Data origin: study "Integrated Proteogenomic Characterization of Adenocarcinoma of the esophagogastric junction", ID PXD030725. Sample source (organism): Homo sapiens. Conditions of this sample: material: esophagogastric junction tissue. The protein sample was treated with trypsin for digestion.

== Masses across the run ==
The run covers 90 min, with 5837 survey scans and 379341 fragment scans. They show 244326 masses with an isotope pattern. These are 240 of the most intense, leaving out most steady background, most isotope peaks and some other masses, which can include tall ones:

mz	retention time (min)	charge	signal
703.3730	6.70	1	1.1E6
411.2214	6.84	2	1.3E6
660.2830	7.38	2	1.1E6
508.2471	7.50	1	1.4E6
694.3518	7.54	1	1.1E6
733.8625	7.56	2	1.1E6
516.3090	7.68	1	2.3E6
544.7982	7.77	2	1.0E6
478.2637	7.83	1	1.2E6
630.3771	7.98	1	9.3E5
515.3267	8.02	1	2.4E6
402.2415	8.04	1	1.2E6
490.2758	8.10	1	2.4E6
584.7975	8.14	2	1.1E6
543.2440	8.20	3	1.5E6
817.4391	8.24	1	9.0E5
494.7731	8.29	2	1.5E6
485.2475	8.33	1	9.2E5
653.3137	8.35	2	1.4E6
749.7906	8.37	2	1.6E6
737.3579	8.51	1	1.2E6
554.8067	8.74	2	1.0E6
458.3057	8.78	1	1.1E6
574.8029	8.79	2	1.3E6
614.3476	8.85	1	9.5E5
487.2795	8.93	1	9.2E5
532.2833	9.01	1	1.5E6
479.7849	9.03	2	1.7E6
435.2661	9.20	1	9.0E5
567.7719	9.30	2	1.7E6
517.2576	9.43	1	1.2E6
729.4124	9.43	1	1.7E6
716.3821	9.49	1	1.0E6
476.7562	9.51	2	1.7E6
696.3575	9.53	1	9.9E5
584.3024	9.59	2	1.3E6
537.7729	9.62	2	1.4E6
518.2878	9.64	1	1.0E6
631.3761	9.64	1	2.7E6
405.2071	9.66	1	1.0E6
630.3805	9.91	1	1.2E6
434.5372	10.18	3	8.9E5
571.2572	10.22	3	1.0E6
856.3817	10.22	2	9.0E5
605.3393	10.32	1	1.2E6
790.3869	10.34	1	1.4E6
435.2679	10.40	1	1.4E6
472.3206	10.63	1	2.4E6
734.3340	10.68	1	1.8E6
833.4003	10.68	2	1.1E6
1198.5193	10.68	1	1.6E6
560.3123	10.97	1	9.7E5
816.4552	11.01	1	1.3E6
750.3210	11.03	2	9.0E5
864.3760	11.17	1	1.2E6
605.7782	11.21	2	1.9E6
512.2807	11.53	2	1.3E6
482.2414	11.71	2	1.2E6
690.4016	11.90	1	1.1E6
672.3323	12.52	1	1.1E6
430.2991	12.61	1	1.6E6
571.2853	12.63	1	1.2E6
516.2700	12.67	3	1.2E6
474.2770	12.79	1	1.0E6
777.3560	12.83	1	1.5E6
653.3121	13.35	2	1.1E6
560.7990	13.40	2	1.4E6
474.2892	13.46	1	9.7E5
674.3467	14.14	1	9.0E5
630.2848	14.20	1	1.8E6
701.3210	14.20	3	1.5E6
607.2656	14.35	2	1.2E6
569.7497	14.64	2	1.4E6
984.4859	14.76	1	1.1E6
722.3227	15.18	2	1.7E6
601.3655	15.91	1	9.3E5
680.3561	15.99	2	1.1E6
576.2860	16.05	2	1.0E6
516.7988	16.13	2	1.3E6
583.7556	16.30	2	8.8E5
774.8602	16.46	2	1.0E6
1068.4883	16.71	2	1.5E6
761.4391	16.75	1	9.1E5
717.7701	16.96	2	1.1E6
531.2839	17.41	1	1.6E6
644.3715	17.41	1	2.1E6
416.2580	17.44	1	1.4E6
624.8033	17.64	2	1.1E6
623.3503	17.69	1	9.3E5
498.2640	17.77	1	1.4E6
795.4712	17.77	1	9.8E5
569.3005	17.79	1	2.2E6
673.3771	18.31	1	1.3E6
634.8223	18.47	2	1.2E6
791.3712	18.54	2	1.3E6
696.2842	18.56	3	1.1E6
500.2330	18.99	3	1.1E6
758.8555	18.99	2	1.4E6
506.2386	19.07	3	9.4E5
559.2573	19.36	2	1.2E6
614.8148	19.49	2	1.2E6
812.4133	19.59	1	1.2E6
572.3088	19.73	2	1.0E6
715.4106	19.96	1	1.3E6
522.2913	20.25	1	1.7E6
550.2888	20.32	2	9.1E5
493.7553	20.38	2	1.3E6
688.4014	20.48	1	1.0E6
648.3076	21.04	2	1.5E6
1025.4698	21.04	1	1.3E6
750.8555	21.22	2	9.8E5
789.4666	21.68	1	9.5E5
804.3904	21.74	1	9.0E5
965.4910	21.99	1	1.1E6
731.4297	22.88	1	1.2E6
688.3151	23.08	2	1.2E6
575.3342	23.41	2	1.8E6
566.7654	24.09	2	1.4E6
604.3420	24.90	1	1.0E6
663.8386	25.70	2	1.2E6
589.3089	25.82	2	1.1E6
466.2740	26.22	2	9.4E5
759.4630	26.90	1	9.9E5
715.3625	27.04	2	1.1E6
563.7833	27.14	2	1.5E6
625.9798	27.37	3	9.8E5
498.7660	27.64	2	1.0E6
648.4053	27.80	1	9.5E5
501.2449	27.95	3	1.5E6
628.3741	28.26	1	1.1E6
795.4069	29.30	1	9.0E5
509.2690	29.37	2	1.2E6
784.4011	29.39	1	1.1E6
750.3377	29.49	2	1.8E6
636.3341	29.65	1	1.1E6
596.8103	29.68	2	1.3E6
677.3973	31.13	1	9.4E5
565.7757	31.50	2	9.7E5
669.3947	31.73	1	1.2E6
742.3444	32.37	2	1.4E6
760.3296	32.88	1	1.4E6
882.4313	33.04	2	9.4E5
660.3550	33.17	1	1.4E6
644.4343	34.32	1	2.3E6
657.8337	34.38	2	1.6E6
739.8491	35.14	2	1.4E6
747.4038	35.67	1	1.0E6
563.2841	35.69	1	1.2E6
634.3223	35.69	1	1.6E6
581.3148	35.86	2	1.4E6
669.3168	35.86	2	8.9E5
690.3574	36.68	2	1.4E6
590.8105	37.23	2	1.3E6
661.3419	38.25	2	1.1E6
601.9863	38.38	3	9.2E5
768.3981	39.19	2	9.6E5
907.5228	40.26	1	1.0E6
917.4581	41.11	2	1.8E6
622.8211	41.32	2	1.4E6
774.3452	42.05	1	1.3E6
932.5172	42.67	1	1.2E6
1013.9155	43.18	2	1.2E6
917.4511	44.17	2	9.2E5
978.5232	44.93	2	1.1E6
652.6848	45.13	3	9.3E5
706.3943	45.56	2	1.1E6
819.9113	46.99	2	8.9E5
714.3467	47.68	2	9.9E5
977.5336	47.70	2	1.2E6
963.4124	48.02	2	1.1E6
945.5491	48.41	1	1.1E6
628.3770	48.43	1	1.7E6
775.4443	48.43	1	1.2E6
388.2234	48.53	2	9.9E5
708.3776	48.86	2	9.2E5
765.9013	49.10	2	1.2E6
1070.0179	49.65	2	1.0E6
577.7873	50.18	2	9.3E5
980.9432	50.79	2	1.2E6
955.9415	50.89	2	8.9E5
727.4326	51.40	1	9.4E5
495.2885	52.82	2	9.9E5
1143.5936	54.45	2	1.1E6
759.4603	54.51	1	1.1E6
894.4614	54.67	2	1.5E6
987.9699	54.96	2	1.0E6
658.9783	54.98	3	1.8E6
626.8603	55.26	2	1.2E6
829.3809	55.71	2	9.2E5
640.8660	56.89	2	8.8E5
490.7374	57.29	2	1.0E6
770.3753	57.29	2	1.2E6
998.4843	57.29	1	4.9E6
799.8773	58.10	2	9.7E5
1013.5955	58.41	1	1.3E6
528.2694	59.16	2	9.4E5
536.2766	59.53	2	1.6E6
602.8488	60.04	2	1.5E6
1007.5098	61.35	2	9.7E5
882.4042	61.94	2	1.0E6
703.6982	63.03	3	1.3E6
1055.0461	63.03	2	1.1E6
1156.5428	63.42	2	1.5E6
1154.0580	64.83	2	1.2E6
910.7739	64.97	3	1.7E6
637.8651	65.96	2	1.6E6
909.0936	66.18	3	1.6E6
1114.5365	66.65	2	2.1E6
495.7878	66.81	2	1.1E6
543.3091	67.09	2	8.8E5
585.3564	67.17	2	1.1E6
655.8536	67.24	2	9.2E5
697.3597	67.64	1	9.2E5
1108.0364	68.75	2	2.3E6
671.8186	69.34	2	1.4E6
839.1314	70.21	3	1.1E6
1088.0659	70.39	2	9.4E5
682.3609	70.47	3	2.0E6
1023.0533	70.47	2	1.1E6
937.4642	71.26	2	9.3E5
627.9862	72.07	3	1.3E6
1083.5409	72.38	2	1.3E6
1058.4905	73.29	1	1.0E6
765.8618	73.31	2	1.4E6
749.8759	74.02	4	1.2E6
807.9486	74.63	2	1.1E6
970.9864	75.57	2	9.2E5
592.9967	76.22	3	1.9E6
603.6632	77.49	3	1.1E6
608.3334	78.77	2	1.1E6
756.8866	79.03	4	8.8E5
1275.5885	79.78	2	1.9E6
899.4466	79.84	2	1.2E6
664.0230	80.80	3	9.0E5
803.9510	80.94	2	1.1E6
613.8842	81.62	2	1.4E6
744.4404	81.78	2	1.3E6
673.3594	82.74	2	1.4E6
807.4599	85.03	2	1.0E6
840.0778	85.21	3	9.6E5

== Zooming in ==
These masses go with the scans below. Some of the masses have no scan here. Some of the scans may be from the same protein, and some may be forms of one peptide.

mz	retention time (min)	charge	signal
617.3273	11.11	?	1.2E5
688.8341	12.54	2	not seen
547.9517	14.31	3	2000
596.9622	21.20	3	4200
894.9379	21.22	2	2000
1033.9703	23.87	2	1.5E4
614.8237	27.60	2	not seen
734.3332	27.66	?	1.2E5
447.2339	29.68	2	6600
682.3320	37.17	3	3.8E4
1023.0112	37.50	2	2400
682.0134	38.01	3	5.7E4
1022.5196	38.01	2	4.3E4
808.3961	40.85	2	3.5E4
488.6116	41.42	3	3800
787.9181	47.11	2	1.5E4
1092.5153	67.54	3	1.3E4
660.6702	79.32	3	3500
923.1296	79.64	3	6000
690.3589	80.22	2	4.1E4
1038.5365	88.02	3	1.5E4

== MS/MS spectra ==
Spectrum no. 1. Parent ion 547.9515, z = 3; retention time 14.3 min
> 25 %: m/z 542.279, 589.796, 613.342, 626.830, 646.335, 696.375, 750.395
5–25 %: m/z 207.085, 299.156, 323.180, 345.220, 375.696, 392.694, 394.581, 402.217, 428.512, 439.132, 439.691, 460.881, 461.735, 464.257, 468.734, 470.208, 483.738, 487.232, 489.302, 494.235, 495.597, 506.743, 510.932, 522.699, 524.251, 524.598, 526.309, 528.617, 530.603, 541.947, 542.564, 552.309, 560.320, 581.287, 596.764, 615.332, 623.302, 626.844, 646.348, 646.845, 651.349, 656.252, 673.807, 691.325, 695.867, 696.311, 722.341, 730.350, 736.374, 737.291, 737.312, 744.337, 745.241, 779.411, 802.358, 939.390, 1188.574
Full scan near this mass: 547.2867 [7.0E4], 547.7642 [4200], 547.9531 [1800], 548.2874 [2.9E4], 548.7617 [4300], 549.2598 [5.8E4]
Likeliest peptide: NHVLLEDAHSHTLR
Confidence in the match: 99%
Labelled peaks:
323.180 a3
402.217 y7-18^2
464.257 b4
468.734 y8^2
506.743 b9-17^2
524.251 y9-18^2
526.309 y4
541.947 precursor-18^3
542.279 precursor-17^3
560.320 b5-17
581.287 y10-17^2
589.796 y10^2
613.342 y5
646.348 y11^2
646.845 y11^2 13C
695.867 y12^2
750.395 y6

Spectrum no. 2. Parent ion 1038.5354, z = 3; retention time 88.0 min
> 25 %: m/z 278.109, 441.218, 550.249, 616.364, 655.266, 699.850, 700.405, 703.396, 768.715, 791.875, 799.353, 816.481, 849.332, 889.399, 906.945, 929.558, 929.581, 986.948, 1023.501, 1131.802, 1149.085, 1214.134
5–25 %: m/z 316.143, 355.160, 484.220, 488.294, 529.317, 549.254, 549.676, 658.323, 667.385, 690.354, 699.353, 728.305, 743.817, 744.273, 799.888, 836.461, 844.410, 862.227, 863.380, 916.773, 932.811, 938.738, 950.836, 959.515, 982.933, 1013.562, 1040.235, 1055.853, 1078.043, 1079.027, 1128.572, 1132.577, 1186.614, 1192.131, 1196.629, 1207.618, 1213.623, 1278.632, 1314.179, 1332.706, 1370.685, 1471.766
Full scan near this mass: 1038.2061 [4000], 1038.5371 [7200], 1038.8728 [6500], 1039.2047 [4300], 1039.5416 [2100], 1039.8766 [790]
Likeliest peptide: FPQHTIMAGNVVTGEMVEELILSGADIIK picked at isotope +1
Confidence in the match: 35%
Other contenders: FPEHTIMAGNVVTGEMVEELILSGADIIK (35%)
The fragments do not clearly separate these candidates.
Labelled peaks, taking the likeliest candidate:
549.254 b10^2
616.364 y6
690.354 b13-17^2
700.405 y13^2
703.396 y7
791.875 b15^2
816.481 y8
906.945 b17^2
929.558 y9
1149.085 b21^2
1186.614 y23-17^2
1196.629 b22-18^2
1278.632 b12-17
1370.685 b26^2

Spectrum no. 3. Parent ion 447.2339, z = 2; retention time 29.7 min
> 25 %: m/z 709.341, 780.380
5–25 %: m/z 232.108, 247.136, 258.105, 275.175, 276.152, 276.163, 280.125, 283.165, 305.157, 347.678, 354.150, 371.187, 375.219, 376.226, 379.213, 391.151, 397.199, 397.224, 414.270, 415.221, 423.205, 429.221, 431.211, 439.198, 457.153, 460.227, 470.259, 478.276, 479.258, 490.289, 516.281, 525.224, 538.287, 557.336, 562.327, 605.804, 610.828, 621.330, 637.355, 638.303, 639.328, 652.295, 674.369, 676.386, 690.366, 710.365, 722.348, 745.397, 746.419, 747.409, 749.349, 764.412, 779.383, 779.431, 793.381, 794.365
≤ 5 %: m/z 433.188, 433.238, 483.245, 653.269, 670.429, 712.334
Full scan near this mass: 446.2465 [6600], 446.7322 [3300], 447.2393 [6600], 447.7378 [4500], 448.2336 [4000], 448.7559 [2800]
Likeliest peptide: LAAC[+57.0215]VGFR
Confidence in the match: 99%
Labelled peaks:
305.157 y2-17
379.213 y3
478.276 y4
638.303 y5
709.341 y6
780.380 y7

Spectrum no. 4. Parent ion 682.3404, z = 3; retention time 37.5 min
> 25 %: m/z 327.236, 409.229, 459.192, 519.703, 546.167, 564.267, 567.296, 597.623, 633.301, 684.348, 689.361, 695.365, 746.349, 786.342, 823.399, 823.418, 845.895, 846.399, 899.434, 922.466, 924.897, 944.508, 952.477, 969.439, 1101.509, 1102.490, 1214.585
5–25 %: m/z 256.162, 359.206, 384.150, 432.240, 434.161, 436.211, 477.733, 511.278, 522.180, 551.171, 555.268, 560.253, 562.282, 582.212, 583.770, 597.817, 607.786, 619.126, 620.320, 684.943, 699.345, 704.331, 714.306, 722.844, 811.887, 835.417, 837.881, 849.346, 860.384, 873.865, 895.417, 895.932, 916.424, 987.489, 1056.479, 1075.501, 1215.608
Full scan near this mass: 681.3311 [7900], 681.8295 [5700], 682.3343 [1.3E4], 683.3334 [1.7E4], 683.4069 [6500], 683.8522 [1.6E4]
Likeliest peptide: AALVAQNYIN[+0.9840]YQQGTPHR
Confidence in the match: 95%
Labelled peaks:
256.162 b3
409.229 y3
567.296 y5
607.786 y10^2
695.365 y6
746.349 y12^2
823.418 y7
845.895 y14^2
846.399 y14^2 13C
895.417 y15^2
944.508 b9
969.439 y8-17
987.489 y17^2
1101.509 y9
1214.585 y10

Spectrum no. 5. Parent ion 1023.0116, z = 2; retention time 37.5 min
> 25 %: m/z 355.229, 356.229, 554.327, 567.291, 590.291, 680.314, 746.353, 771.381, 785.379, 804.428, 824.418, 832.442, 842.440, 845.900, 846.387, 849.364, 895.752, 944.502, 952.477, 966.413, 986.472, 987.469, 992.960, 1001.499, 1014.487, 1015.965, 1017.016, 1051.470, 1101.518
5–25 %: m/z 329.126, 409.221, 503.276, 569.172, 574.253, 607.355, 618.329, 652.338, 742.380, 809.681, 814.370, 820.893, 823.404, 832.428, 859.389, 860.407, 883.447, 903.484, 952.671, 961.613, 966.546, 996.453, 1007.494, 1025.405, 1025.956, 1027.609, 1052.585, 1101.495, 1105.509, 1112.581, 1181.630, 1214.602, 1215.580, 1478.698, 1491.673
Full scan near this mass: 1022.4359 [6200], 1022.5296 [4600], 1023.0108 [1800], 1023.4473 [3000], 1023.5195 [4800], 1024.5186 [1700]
Same neutral mass as scan 4, in a different charge state and at about the same time. Recurring here: scan 4's y3, y5, y7, y9, y10, y12^2, y14^2 and y17^2.
Likeliest peptide: AALVAQNYIN[+0.9840]YQQGTPHR
Confidence in the match: 60%
Labelled peaks:
355.229 b4
409.221 y3
554.327 b6
567.291 y5
680.314 y11-18^2
746.353 y12^2
823.404 y7
845.900 y14^2
944.502 b9
986.472 y8
987.469 y17^2
1014.487 precursor-17^2
1101.518 y9
1214.602 y10
1478.698 b13
1491.673 y12

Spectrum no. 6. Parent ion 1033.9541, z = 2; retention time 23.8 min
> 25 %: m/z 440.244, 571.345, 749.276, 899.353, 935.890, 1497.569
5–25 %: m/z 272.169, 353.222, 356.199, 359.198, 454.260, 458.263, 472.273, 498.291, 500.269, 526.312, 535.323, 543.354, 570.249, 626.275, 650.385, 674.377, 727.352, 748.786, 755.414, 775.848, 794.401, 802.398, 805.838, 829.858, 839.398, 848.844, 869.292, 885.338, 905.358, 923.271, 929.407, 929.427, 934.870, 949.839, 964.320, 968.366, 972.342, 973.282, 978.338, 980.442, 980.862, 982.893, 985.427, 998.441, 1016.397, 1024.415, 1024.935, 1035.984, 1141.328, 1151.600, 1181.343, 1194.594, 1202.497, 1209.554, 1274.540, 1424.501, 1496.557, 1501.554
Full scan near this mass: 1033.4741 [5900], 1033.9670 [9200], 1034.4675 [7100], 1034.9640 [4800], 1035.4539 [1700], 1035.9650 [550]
Likeliest peptide: VVATSLPSGGGC[+57.0215]STC[+57.0215]GGC[+57.0215]SPR
Confidence in the match: 90%
Labelled peaks:
272.169 y2
353.222 b4-18
359.198 y3
440.244 b5-18
458.263 b5
571.345 b6
650.385 b7-18
748.786 y15^2
755.414 b8
848.844 y17^2
899.353 y18^2
934.870 y19^2
1024.935 precursor-18^2
1496.557 y15

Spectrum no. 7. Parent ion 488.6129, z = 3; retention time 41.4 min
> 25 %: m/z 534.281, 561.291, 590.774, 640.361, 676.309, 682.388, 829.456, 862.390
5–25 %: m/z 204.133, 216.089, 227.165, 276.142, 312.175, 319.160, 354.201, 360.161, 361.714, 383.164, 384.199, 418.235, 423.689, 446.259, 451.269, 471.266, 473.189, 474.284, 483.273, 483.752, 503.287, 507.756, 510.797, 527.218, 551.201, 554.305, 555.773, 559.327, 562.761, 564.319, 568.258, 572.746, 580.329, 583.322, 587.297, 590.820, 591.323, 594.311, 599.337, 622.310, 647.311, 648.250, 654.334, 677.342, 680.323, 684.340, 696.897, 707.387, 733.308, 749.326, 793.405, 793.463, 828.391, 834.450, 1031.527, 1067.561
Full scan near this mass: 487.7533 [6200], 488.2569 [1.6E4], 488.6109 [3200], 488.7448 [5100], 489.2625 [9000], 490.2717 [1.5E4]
Likeliest peptide: ALVITHFVHVAEK
Confidence in the match: 99%
Labelled peaks:
384.199 int(HFV)
446.259 y4
483.273 int(FVHV)
483.752 y8^2
534.281 y9^2
559.327 b10^2
583.322 y5
590.820 y10^2
591.323 y10^2 13C
640.361 y11^2
682.388 y6
696.897 y12^2
829.456 y7
1067.561 y9

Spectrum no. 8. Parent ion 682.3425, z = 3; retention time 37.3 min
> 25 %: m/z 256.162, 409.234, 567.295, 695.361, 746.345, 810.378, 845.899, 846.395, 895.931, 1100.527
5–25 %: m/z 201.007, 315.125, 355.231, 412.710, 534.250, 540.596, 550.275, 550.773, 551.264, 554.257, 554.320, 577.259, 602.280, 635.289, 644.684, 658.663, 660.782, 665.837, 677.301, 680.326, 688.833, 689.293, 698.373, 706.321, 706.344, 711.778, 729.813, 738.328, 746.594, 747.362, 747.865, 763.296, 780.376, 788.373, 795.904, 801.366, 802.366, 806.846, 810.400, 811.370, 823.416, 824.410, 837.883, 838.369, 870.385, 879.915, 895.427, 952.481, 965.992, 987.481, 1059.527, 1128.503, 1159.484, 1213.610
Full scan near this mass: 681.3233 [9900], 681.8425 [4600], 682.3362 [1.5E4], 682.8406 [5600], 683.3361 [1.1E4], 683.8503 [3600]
Same precursor as scan 4 and at about the same time. A modification may sit on another residue here, which would move the fragments between the two sites. Shared peaks include that scan's y3, y5, y6, y7, y12^2, y14^2, y15^2 and y17^2.
Likeliest peptide: AALVAQN[+0.9840]YINYQQGTPHR
Confidence in the match: 98%
Labelled peaks:
256.162 b3
315.125 int(AQN[+0.9840])
355.231 b4
409.234 y3
550.275 y5-17
550.773 y9^2
554.257 int(YINY)
554.320 b6
567.295 y5
658.663 y17^3
680.326 y11-17^2
688.833 y11^2
695.361 y6
746.345 y12^2
801.366 y13-18^2
810.378 y13^2
823.416 y7
845.899 y14^2
846.395 y14^2 13C
895.427 y15^2
987.481 y17^2
1059.527 b10
1100.527 y9
1213.610 y10

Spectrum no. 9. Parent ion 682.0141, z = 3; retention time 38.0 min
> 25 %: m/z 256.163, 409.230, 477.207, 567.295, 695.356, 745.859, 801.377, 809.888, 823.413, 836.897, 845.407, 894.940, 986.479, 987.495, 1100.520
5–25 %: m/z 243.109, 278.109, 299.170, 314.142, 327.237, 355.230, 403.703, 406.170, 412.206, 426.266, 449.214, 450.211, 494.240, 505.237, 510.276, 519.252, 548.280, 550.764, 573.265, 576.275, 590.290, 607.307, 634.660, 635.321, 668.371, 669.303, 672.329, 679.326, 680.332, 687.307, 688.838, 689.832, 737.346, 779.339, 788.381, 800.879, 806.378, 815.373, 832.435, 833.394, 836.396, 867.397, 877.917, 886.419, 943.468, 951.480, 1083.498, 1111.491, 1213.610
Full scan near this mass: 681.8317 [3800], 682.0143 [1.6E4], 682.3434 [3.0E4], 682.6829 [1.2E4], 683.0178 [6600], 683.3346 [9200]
Relative to scan 4, the neutral mass is about 0.98 Da lighter. Recurring here: that scan's b3, y3, y5, y6 and y7. Moved by the same mass, divided by the ion's charge: that scan's y9 to 1100.520, y10 to 1213.610, y10^2 to 607.307, y12^2 to 745.859, y14^2 to 845.407.
Likeliest peptide: AALVAQNYINYQQGTPHR
Confidence in the match: 99%
Labelled peaks:
243.109 int(QN)
256.163 b3
299.170 int(VAQ)
314.142 int(AQN)
327.237 a4
355.230 b4
406.170 int(QNY)
409.230 y3
412.206 y7^2
426.266 b5
477.207 int(AQNY)
505.237 int(NYIN)
510.276 y4
519.252 int(QNYI)
550.764 y9^2
567.295 y5
607.307 y10^2
634.660 y16^3
668.371 b7
688.838 y11^2
695.356 y6
737.346 y12-17^2
745.859 y12^2
800.879 y13-18^2
801.377 y13-17^2
809.888 y13^2
823.413 y7
836.396 y14-18^2
836.897 y14-17^2
845.407 y14^2
886.419 y15-17^2
894.940 y15^2
951.480 y16^2
986.479 y8
1083.498 y9-17
1100.520 y9
1213.610 y10

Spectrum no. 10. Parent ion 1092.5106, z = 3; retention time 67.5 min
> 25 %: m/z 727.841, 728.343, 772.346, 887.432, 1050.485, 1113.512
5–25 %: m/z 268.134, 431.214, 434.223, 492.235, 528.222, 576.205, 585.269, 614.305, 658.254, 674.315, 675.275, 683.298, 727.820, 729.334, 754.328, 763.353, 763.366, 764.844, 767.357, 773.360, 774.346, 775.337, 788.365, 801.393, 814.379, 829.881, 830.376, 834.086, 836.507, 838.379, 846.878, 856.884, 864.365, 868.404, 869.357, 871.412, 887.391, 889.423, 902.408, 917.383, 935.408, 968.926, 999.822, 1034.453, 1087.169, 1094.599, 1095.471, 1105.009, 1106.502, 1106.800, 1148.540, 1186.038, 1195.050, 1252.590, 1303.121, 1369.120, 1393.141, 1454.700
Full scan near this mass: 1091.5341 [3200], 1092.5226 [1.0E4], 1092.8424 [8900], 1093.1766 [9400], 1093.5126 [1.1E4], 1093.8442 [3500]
Likeliest peptide: VNC[+57.0215]TAEVLYPSTGQETAPEVNFTFEGETGK
Confidence in the match: 90%
Labelled peaks:
434.223 y4
528.222 b5-18
658.254 b6-17
675.275 b6
727.841 y13^2
728.343 y13^2 13C
763.366 y14^2
767.357 y7
774.346 b7
868.404 y8
887.432 b8
1050.485 b9
1105.009 y21-17^2
1113.512 y21^2
1186.038 y22-18^2
1195.050 y22^2
1454.700 y13

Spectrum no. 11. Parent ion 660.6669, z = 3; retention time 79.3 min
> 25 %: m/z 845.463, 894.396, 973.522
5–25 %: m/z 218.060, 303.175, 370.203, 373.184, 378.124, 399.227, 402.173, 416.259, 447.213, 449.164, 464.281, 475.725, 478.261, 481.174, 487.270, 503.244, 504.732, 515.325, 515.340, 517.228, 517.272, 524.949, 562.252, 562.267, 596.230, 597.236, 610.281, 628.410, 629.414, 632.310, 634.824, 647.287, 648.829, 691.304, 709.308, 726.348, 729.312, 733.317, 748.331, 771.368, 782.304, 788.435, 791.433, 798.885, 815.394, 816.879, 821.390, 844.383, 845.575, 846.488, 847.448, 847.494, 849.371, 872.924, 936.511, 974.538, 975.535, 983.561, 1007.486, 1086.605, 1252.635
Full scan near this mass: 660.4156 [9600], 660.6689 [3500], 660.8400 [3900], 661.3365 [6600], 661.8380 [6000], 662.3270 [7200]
Likeliest peptide: GQIAFDDFIQGC[+57.0215]IVLQR
Confidence in the match: 99%
Labelled peaks:
218.060 int(GC[+57.0215])
303.175 y2
370.203 b4
399.227 y3-17
416.259 y3
449.164 int(AFDD)
487.270 y8^2
515.325 y4
517.272 b5
628.410 y5
632.310 b6
729.312 b7-18
788.435 y6
845.463 y7
894.396 b8
973.522 y8
1007.486 b9
1086.605 y9

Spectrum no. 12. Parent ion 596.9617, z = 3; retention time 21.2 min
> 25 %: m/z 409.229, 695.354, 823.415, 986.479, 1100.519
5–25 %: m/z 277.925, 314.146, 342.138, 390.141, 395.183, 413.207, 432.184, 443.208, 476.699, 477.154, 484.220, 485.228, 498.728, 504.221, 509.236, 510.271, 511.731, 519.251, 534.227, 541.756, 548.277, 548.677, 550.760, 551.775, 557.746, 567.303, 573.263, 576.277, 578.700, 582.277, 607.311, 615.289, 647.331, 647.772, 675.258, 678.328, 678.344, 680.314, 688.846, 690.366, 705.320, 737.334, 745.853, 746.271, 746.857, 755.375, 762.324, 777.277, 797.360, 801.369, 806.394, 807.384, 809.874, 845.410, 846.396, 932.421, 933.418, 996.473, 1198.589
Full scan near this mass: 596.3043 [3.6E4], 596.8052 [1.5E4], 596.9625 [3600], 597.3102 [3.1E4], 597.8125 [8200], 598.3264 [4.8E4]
Relative to scan 9, the neutral mass is about 255.16 Da lighter. Recurring here: that scan's y8, y9, y9^2, y10^2, y11^2, y12^2, y13^2 and y14^2. Shifted by that mass: scan 9's b7 to 413.207 (b4 here).
Likeliest peptide: VAQNYINYQQGTPHR
Confidence in the match: 99%
Labelled peaks:
314.146 int(AQN)
409.229 y3
413.207 b4
485.228 y8-17^2
510.271 y4
519.251 int(QNYI)
534.227 int(NYQQ)
541.756 y9-18^2
548.277 a5
550.760 y9^2
567.303 y5
576.277 b5
607.311 y10^2
678.328 y6-17
680.314 y11-17^2
688.846 y11^2
695.354 y6
737.334 y12-17^2
745.853 y12^2
801.369 y13-17^2
806.394 y7-17
809.874 y13^2
823.415 y7
845.410 y14^2
986.479 y8
1100.519 y9

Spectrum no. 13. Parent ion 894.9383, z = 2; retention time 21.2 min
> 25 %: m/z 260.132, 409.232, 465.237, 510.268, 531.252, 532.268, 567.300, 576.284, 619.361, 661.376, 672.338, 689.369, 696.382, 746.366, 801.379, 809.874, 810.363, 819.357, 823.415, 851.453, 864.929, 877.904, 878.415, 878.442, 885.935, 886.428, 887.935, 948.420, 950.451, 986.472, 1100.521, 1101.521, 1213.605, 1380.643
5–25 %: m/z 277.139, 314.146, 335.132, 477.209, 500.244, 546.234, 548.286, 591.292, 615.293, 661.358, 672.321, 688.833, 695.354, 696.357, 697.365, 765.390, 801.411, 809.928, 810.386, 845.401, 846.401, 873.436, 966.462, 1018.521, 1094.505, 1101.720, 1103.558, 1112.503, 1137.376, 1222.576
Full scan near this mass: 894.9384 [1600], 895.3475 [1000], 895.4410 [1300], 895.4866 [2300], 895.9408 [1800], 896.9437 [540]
Same neutral mass as scan 12, in a different charge state and at about the same time. Recurring here: that scan's y5, y6, y7, y8, y9, y11^2, y13^2 and y14^2.
Likeliest peptide: VAQNYINYQQGTPHR
Confidence in the match: 99%
Labelled peaks:
314.146 int(AQN)
409.232 y3
477.209 int(AQNY)
510.268 y4
567.300 y5
576.284 b5
661.358 a6
672.338 b6-17
688.833 y11^2
689.369 b6
695.354 y6
801.379 y13-17^2
809.874 y13^2
823.415 y7
845.401 y14^2
885.935 precursor-18^2
886.428 precursor-17^2
966.462 b8
986.472 y8
1094.505 b9
1100.521 y9
1101.521 y9 13C
1213.605 y10
1222.576 b10
1380.643 b12

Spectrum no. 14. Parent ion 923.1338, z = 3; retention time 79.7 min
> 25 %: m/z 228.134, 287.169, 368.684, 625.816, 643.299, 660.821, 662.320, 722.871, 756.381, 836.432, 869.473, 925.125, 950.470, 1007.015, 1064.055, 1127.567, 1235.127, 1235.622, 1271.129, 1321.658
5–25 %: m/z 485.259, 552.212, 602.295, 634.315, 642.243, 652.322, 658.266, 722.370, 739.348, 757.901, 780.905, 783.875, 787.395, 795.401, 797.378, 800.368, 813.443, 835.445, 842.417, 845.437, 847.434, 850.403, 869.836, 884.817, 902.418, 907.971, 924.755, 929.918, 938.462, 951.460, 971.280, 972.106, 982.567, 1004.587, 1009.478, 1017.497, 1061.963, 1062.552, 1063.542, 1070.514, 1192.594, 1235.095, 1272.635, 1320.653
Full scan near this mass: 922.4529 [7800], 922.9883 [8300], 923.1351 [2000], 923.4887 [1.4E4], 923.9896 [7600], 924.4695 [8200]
Likeliest peptide: NIASQEIIPWQMQVLWHPQYGTK
Confidence in the match: 35%
Labelled peaks:
228.134 b2
287.169 y3-18
643.299 b6
739.348 b7-17
756.381 b7
869.473 b8
1127.567 y18^2
1235.127 y20^2
1235.622 y20^2 13C

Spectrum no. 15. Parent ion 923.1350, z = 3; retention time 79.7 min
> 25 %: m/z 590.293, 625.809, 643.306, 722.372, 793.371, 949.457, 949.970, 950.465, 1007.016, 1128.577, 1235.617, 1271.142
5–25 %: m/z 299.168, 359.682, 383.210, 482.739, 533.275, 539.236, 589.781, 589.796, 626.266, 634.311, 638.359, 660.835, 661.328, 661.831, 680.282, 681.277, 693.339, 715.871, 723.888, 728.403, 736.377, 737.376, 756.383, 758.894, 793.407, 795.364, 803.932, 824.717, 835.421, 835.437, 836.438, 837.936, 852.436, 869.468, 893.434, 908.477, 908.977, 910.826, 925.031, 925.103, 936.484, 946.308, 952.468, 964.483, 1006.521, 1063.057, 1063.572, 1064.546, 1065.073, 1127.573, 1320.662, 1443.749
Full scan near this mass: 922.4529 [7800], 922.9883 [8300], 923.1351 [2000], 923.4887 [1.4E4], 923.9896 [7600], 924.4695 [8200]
Likeliest peptide: NIASQEIIPWQMQVLWHPQYGTK
Confidence in the match: 60%
Labelled peaks:
299.168 b3
626.266 b6-17
643.306 b6
756.383 b7
852.436 b8-17
869.468 b8
949.970 y15^2
1006.521 y16^2
1007.016 y16^2 13C
1063.057 y17^2
1127.573 y18^2

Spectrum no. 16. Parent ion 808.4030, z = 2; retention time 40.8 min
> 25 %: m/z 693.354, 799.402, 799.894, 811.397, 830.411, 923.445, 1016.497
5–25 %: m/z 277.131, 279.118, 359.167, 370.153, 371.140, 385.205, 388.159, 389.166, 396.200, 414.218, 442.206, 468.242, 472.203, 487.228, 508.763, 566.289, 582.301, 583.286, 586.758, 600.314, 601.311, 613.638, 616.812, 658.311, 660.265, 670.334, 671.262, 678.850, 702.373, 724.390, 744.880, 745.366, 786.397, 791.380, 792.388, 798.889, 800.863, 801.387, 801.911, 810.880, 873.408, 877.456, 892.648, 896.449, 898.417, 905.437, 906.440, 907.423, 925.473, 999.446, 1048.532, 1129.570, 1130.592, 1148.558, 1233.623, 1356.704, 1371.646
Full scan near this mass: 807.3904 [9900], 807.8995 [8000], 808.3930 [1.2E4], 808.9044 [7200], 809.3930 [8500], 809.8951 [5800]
Likeliest peptide: QMQVLWHPQYGTK
Confidence in the match: 99%
Labelled peaks:
370.153 b3-18
371.140 b3-17
388.159 b3
468.242 y4
487.228 b4
582.301 b5-18
583.286 b5-17
600.314 b5
670.334 y11-17^2
678.850 y11^2
693.354 y6
786.397 b6
799.402 precursor-18^2
799.894 precursor-17^2
830.411 y7
905.437 b7-18
923.445 b7
999.446 y8-17
1016.497 y8
1129.570 y9
1148.558 b9
1356.704 y11

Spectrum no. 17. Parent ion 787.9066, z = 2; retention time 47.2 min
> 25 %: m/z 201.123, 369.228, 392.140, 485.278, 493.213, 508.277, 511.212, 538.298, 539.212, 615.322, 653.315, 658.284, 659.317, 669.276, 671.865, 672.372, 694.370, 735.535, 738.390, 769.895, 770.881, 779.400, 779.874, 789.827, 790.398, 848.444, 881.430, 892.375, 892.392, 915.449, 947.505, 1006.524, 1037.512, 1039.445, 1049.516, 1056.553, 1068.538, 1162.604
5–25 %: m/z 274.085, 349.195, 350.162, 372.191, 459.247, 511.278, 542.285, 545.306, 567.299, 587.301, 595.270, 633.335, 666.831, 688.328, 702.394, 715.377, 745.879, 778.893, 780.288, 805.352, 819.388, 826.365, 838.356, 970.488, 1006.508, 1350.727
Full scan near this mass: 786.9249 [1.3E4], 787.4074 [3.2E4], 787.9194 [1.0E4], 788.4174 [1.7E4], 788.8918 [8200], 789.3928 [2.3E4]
Likeliest peptide: HSSLIDIDSVPTYK
Confidence in the match: 90%
Labelled peaks:
508.277 y4
538.298 b5
567.299 y10-17^2
653.315 b6
694.370 y6
778.893 precursor-18^2
779.400 precursor-17^2
881.430 b8
1037.512 y9
1049.516 b10-18
1350.727 y12

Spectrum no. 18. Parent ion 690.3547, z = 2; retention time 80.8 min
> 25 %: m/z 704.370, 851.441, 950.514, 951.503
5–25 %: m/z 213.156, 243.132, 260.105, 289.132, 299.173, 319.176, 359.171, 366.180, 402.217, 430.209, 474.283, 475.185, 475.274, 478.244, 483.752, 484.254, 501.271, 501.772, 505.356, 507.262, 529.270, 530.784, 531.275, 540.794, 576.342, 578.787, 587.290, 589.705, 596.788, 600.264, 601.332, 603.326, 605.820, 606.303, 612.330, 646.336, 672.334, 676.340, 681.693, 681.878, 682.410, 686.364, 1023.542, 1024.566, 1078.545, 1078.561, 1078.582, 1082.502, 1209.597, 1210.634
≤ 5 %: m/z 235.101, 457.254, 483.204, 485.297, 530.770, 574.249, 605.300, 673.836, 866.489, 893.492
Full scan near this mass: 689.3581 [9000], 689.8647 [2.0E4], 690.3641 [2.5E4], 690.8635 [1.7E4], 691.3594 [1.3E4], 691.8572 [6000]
Likeliest peptide: AVMQVFTEWLR
Confidence in the match: 99%
Labelled peaks:
260.105 int(MQ)
359.171 int(VMQ)
402.217 a4
430.209 b4
457.254 y3-17
474.283 y3
529.270 b5
530.784 y8-18^2
531.275 y8-17^2
596.788 y9-17^2
603.326 y4
605.300 y9^2
646.336 y10-17^2
676.340 b6
686.364 y5-18
704.370 y5
851.441 y6
950.514 y7
1078.561 y8
1209.597 y9

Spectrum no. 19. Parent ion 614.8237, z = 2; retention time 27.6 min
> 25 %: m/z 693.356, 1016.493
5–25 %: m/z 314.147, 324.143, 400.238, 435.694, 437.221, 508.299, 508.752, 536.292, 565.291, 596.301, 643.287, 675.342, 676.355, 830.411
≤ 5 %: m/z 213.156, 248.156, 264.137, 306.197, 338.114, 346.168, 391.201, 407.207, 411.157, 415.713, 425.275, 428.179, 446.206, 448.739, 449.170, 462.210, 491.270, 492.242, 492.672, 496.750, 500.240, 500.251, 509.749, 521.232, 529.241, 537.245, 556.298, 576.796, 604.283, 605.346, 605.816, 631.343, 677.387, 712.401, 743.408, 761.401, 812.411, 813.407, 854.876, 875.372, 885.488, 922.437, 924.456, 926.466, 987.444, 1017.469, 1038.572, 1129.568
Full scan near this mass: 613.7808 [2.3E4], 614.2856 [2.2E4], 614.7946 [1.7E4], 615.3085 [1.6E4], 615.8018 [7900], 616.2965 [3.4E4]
Against scan 16, this peptide measures about 387.16 Da lighter. Recurring here: that scan's y6, y7, y8 and y9. Moved by the same mass: scan 16's b5 to 213.156 (b2 here), b7 to 536.292 (b4 here), b9 to 761.401 (b6 here).
Likeliest peptide: VLWHPQYGTK
Confidence in the match: 99%
Labelled peaks:
213.156 b2
248.156 y2
324.143 int(WH)
415.713 y7^2
500.240 y8-17^2
508.299 a4
508.752 y8^2
536.292 b4
556.298 y9-18^2
565.291 y9^2
596.301 y5
605.816 precursor-18^2
675.342 y6-18
693.356 y6
743.408 b6-18
761.401 b6
812.411 y7-18
830.411 y7
924.456 b7
1016.493 y8
1129.568 y9

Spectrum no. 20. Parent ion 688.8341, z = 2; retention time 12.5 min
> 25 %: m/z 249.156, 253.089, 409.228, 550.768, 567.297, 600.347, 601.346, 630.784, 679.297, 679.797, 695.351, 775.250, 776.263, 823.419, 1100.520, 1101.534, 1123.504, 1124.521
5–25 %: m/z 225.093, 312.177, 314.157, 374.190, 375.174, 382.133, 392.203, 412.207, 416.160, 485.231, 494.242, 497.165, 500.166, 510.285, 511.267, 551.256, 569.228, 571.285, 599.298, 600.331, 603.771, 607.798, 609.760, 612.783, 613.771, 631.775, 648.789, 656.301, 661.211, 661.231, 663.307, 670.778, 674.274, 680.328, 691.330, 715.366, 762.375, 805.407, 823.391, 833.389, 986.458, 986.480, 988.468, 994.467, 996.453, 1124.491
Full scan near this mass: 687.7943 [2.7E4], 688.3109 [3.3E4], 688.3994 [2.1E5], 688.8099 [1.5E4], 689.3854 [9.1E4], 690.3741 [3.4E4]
Relative to scan 13, the neutral mass is about 412.21 Da lighter. Shared peaks include scan 13's y3, y5, y6, y7, y8 and y9.
Likeliest peptide: YINYQQGTPHR
Confidence in the match: 99%
Labelled peaks:
249.156 a2
312.177 y2
392.203 y3-17
409.228 y3
412.207 y7^2
485.231 y8-17^2
510.285 y4
550.768 y9^2
567.297 y5
680.328 precursor-17^2
695.351 y6
805.407 y7-18
823.419 y7
986.480 y8
1100.520 y9

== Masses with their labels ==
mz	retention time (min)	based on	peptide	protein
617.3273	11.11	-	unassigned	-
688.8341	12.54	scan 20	YINYQQGTPHR	LXN
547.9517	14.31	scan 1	NHVLLEDAHSHTLR	SIGLEC1
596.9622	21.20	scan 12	VAQNYINYQQGTPHR	LXN
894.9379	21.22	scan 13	VAQNYINYQQGTPHR	LXN
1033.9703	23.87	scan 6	VVATSLPSGGGC[+57.0215]STC[+57.0215]GGC[+57.0215]SPR	SIGLEC1
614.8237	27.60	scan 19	VLWHPQYGTK	LXN
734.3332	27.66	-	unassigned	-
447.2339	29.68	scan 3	LAAC[+57.0215]VGFR	RASGRP2
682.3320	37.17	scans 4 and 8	AALVAQN[+0.9840]YINYQQGTPHR	LXN
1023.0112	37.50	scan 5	AALVAQNYIN[+0.9840]YQQGTPHR (uncertain)	LXN, if the peptide is right
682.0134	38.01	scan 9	AALVAQNYINYQQGTPHR	LXN
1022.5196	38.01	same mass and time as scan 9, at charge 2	AALVAQNYINYQQGTPHR	LXN
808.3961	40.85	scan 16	QMQVLWHPQYGTK	LXN
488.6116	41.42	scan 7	ALVITHFVHVAEK	RASGRP2
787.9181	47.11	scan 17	HSSLIDIDSVPTYK	RASGRP2
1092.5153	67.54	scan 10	VNC[+57.0215]TAEVLYPSTGQETAPEVNFTFEGETGK	LXN
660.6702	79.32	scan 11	GQIAFDDFIQGC[+57.0215]IVLQR	PDCD6
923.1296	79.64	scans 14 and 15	NIASQEIIPWQMQVLWHPQYGTK (uncertain)	LXN, if the peptide is right
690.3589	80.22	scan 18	AVMQVFTEWLR	BRAT1
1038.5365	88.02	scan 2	FPQHTIMAGNVVTGEMVEELILSGADIIK picked at isotope +1 (only a guess)	GMPR2, if the peptide is right

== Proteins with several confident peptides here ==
- Scans 1 and 6: 2 peptides of Sialoadhesin (SIGLEC1, Q9BZZ2). These scans cover residues 363-376 and 642-662 of its 1709 residues.
- Scans 3, 7 and 17: 3 peptides of RAS guanyl-releasing protein 2 (RASGRP2, Q7LDG7). These scans cover residues 115-128, 221-233 and 293-300 of its 609 residues.
- Scans 4, 8, 9, 10, 12, 13, 16, 19 and 20: 6 peptides of Latexin (LXN, Q9BS40). These scans cover residues 13-30, 68-97 and 196-208 of its 222 residues. Scans 5, 14 and 15 may belong here too.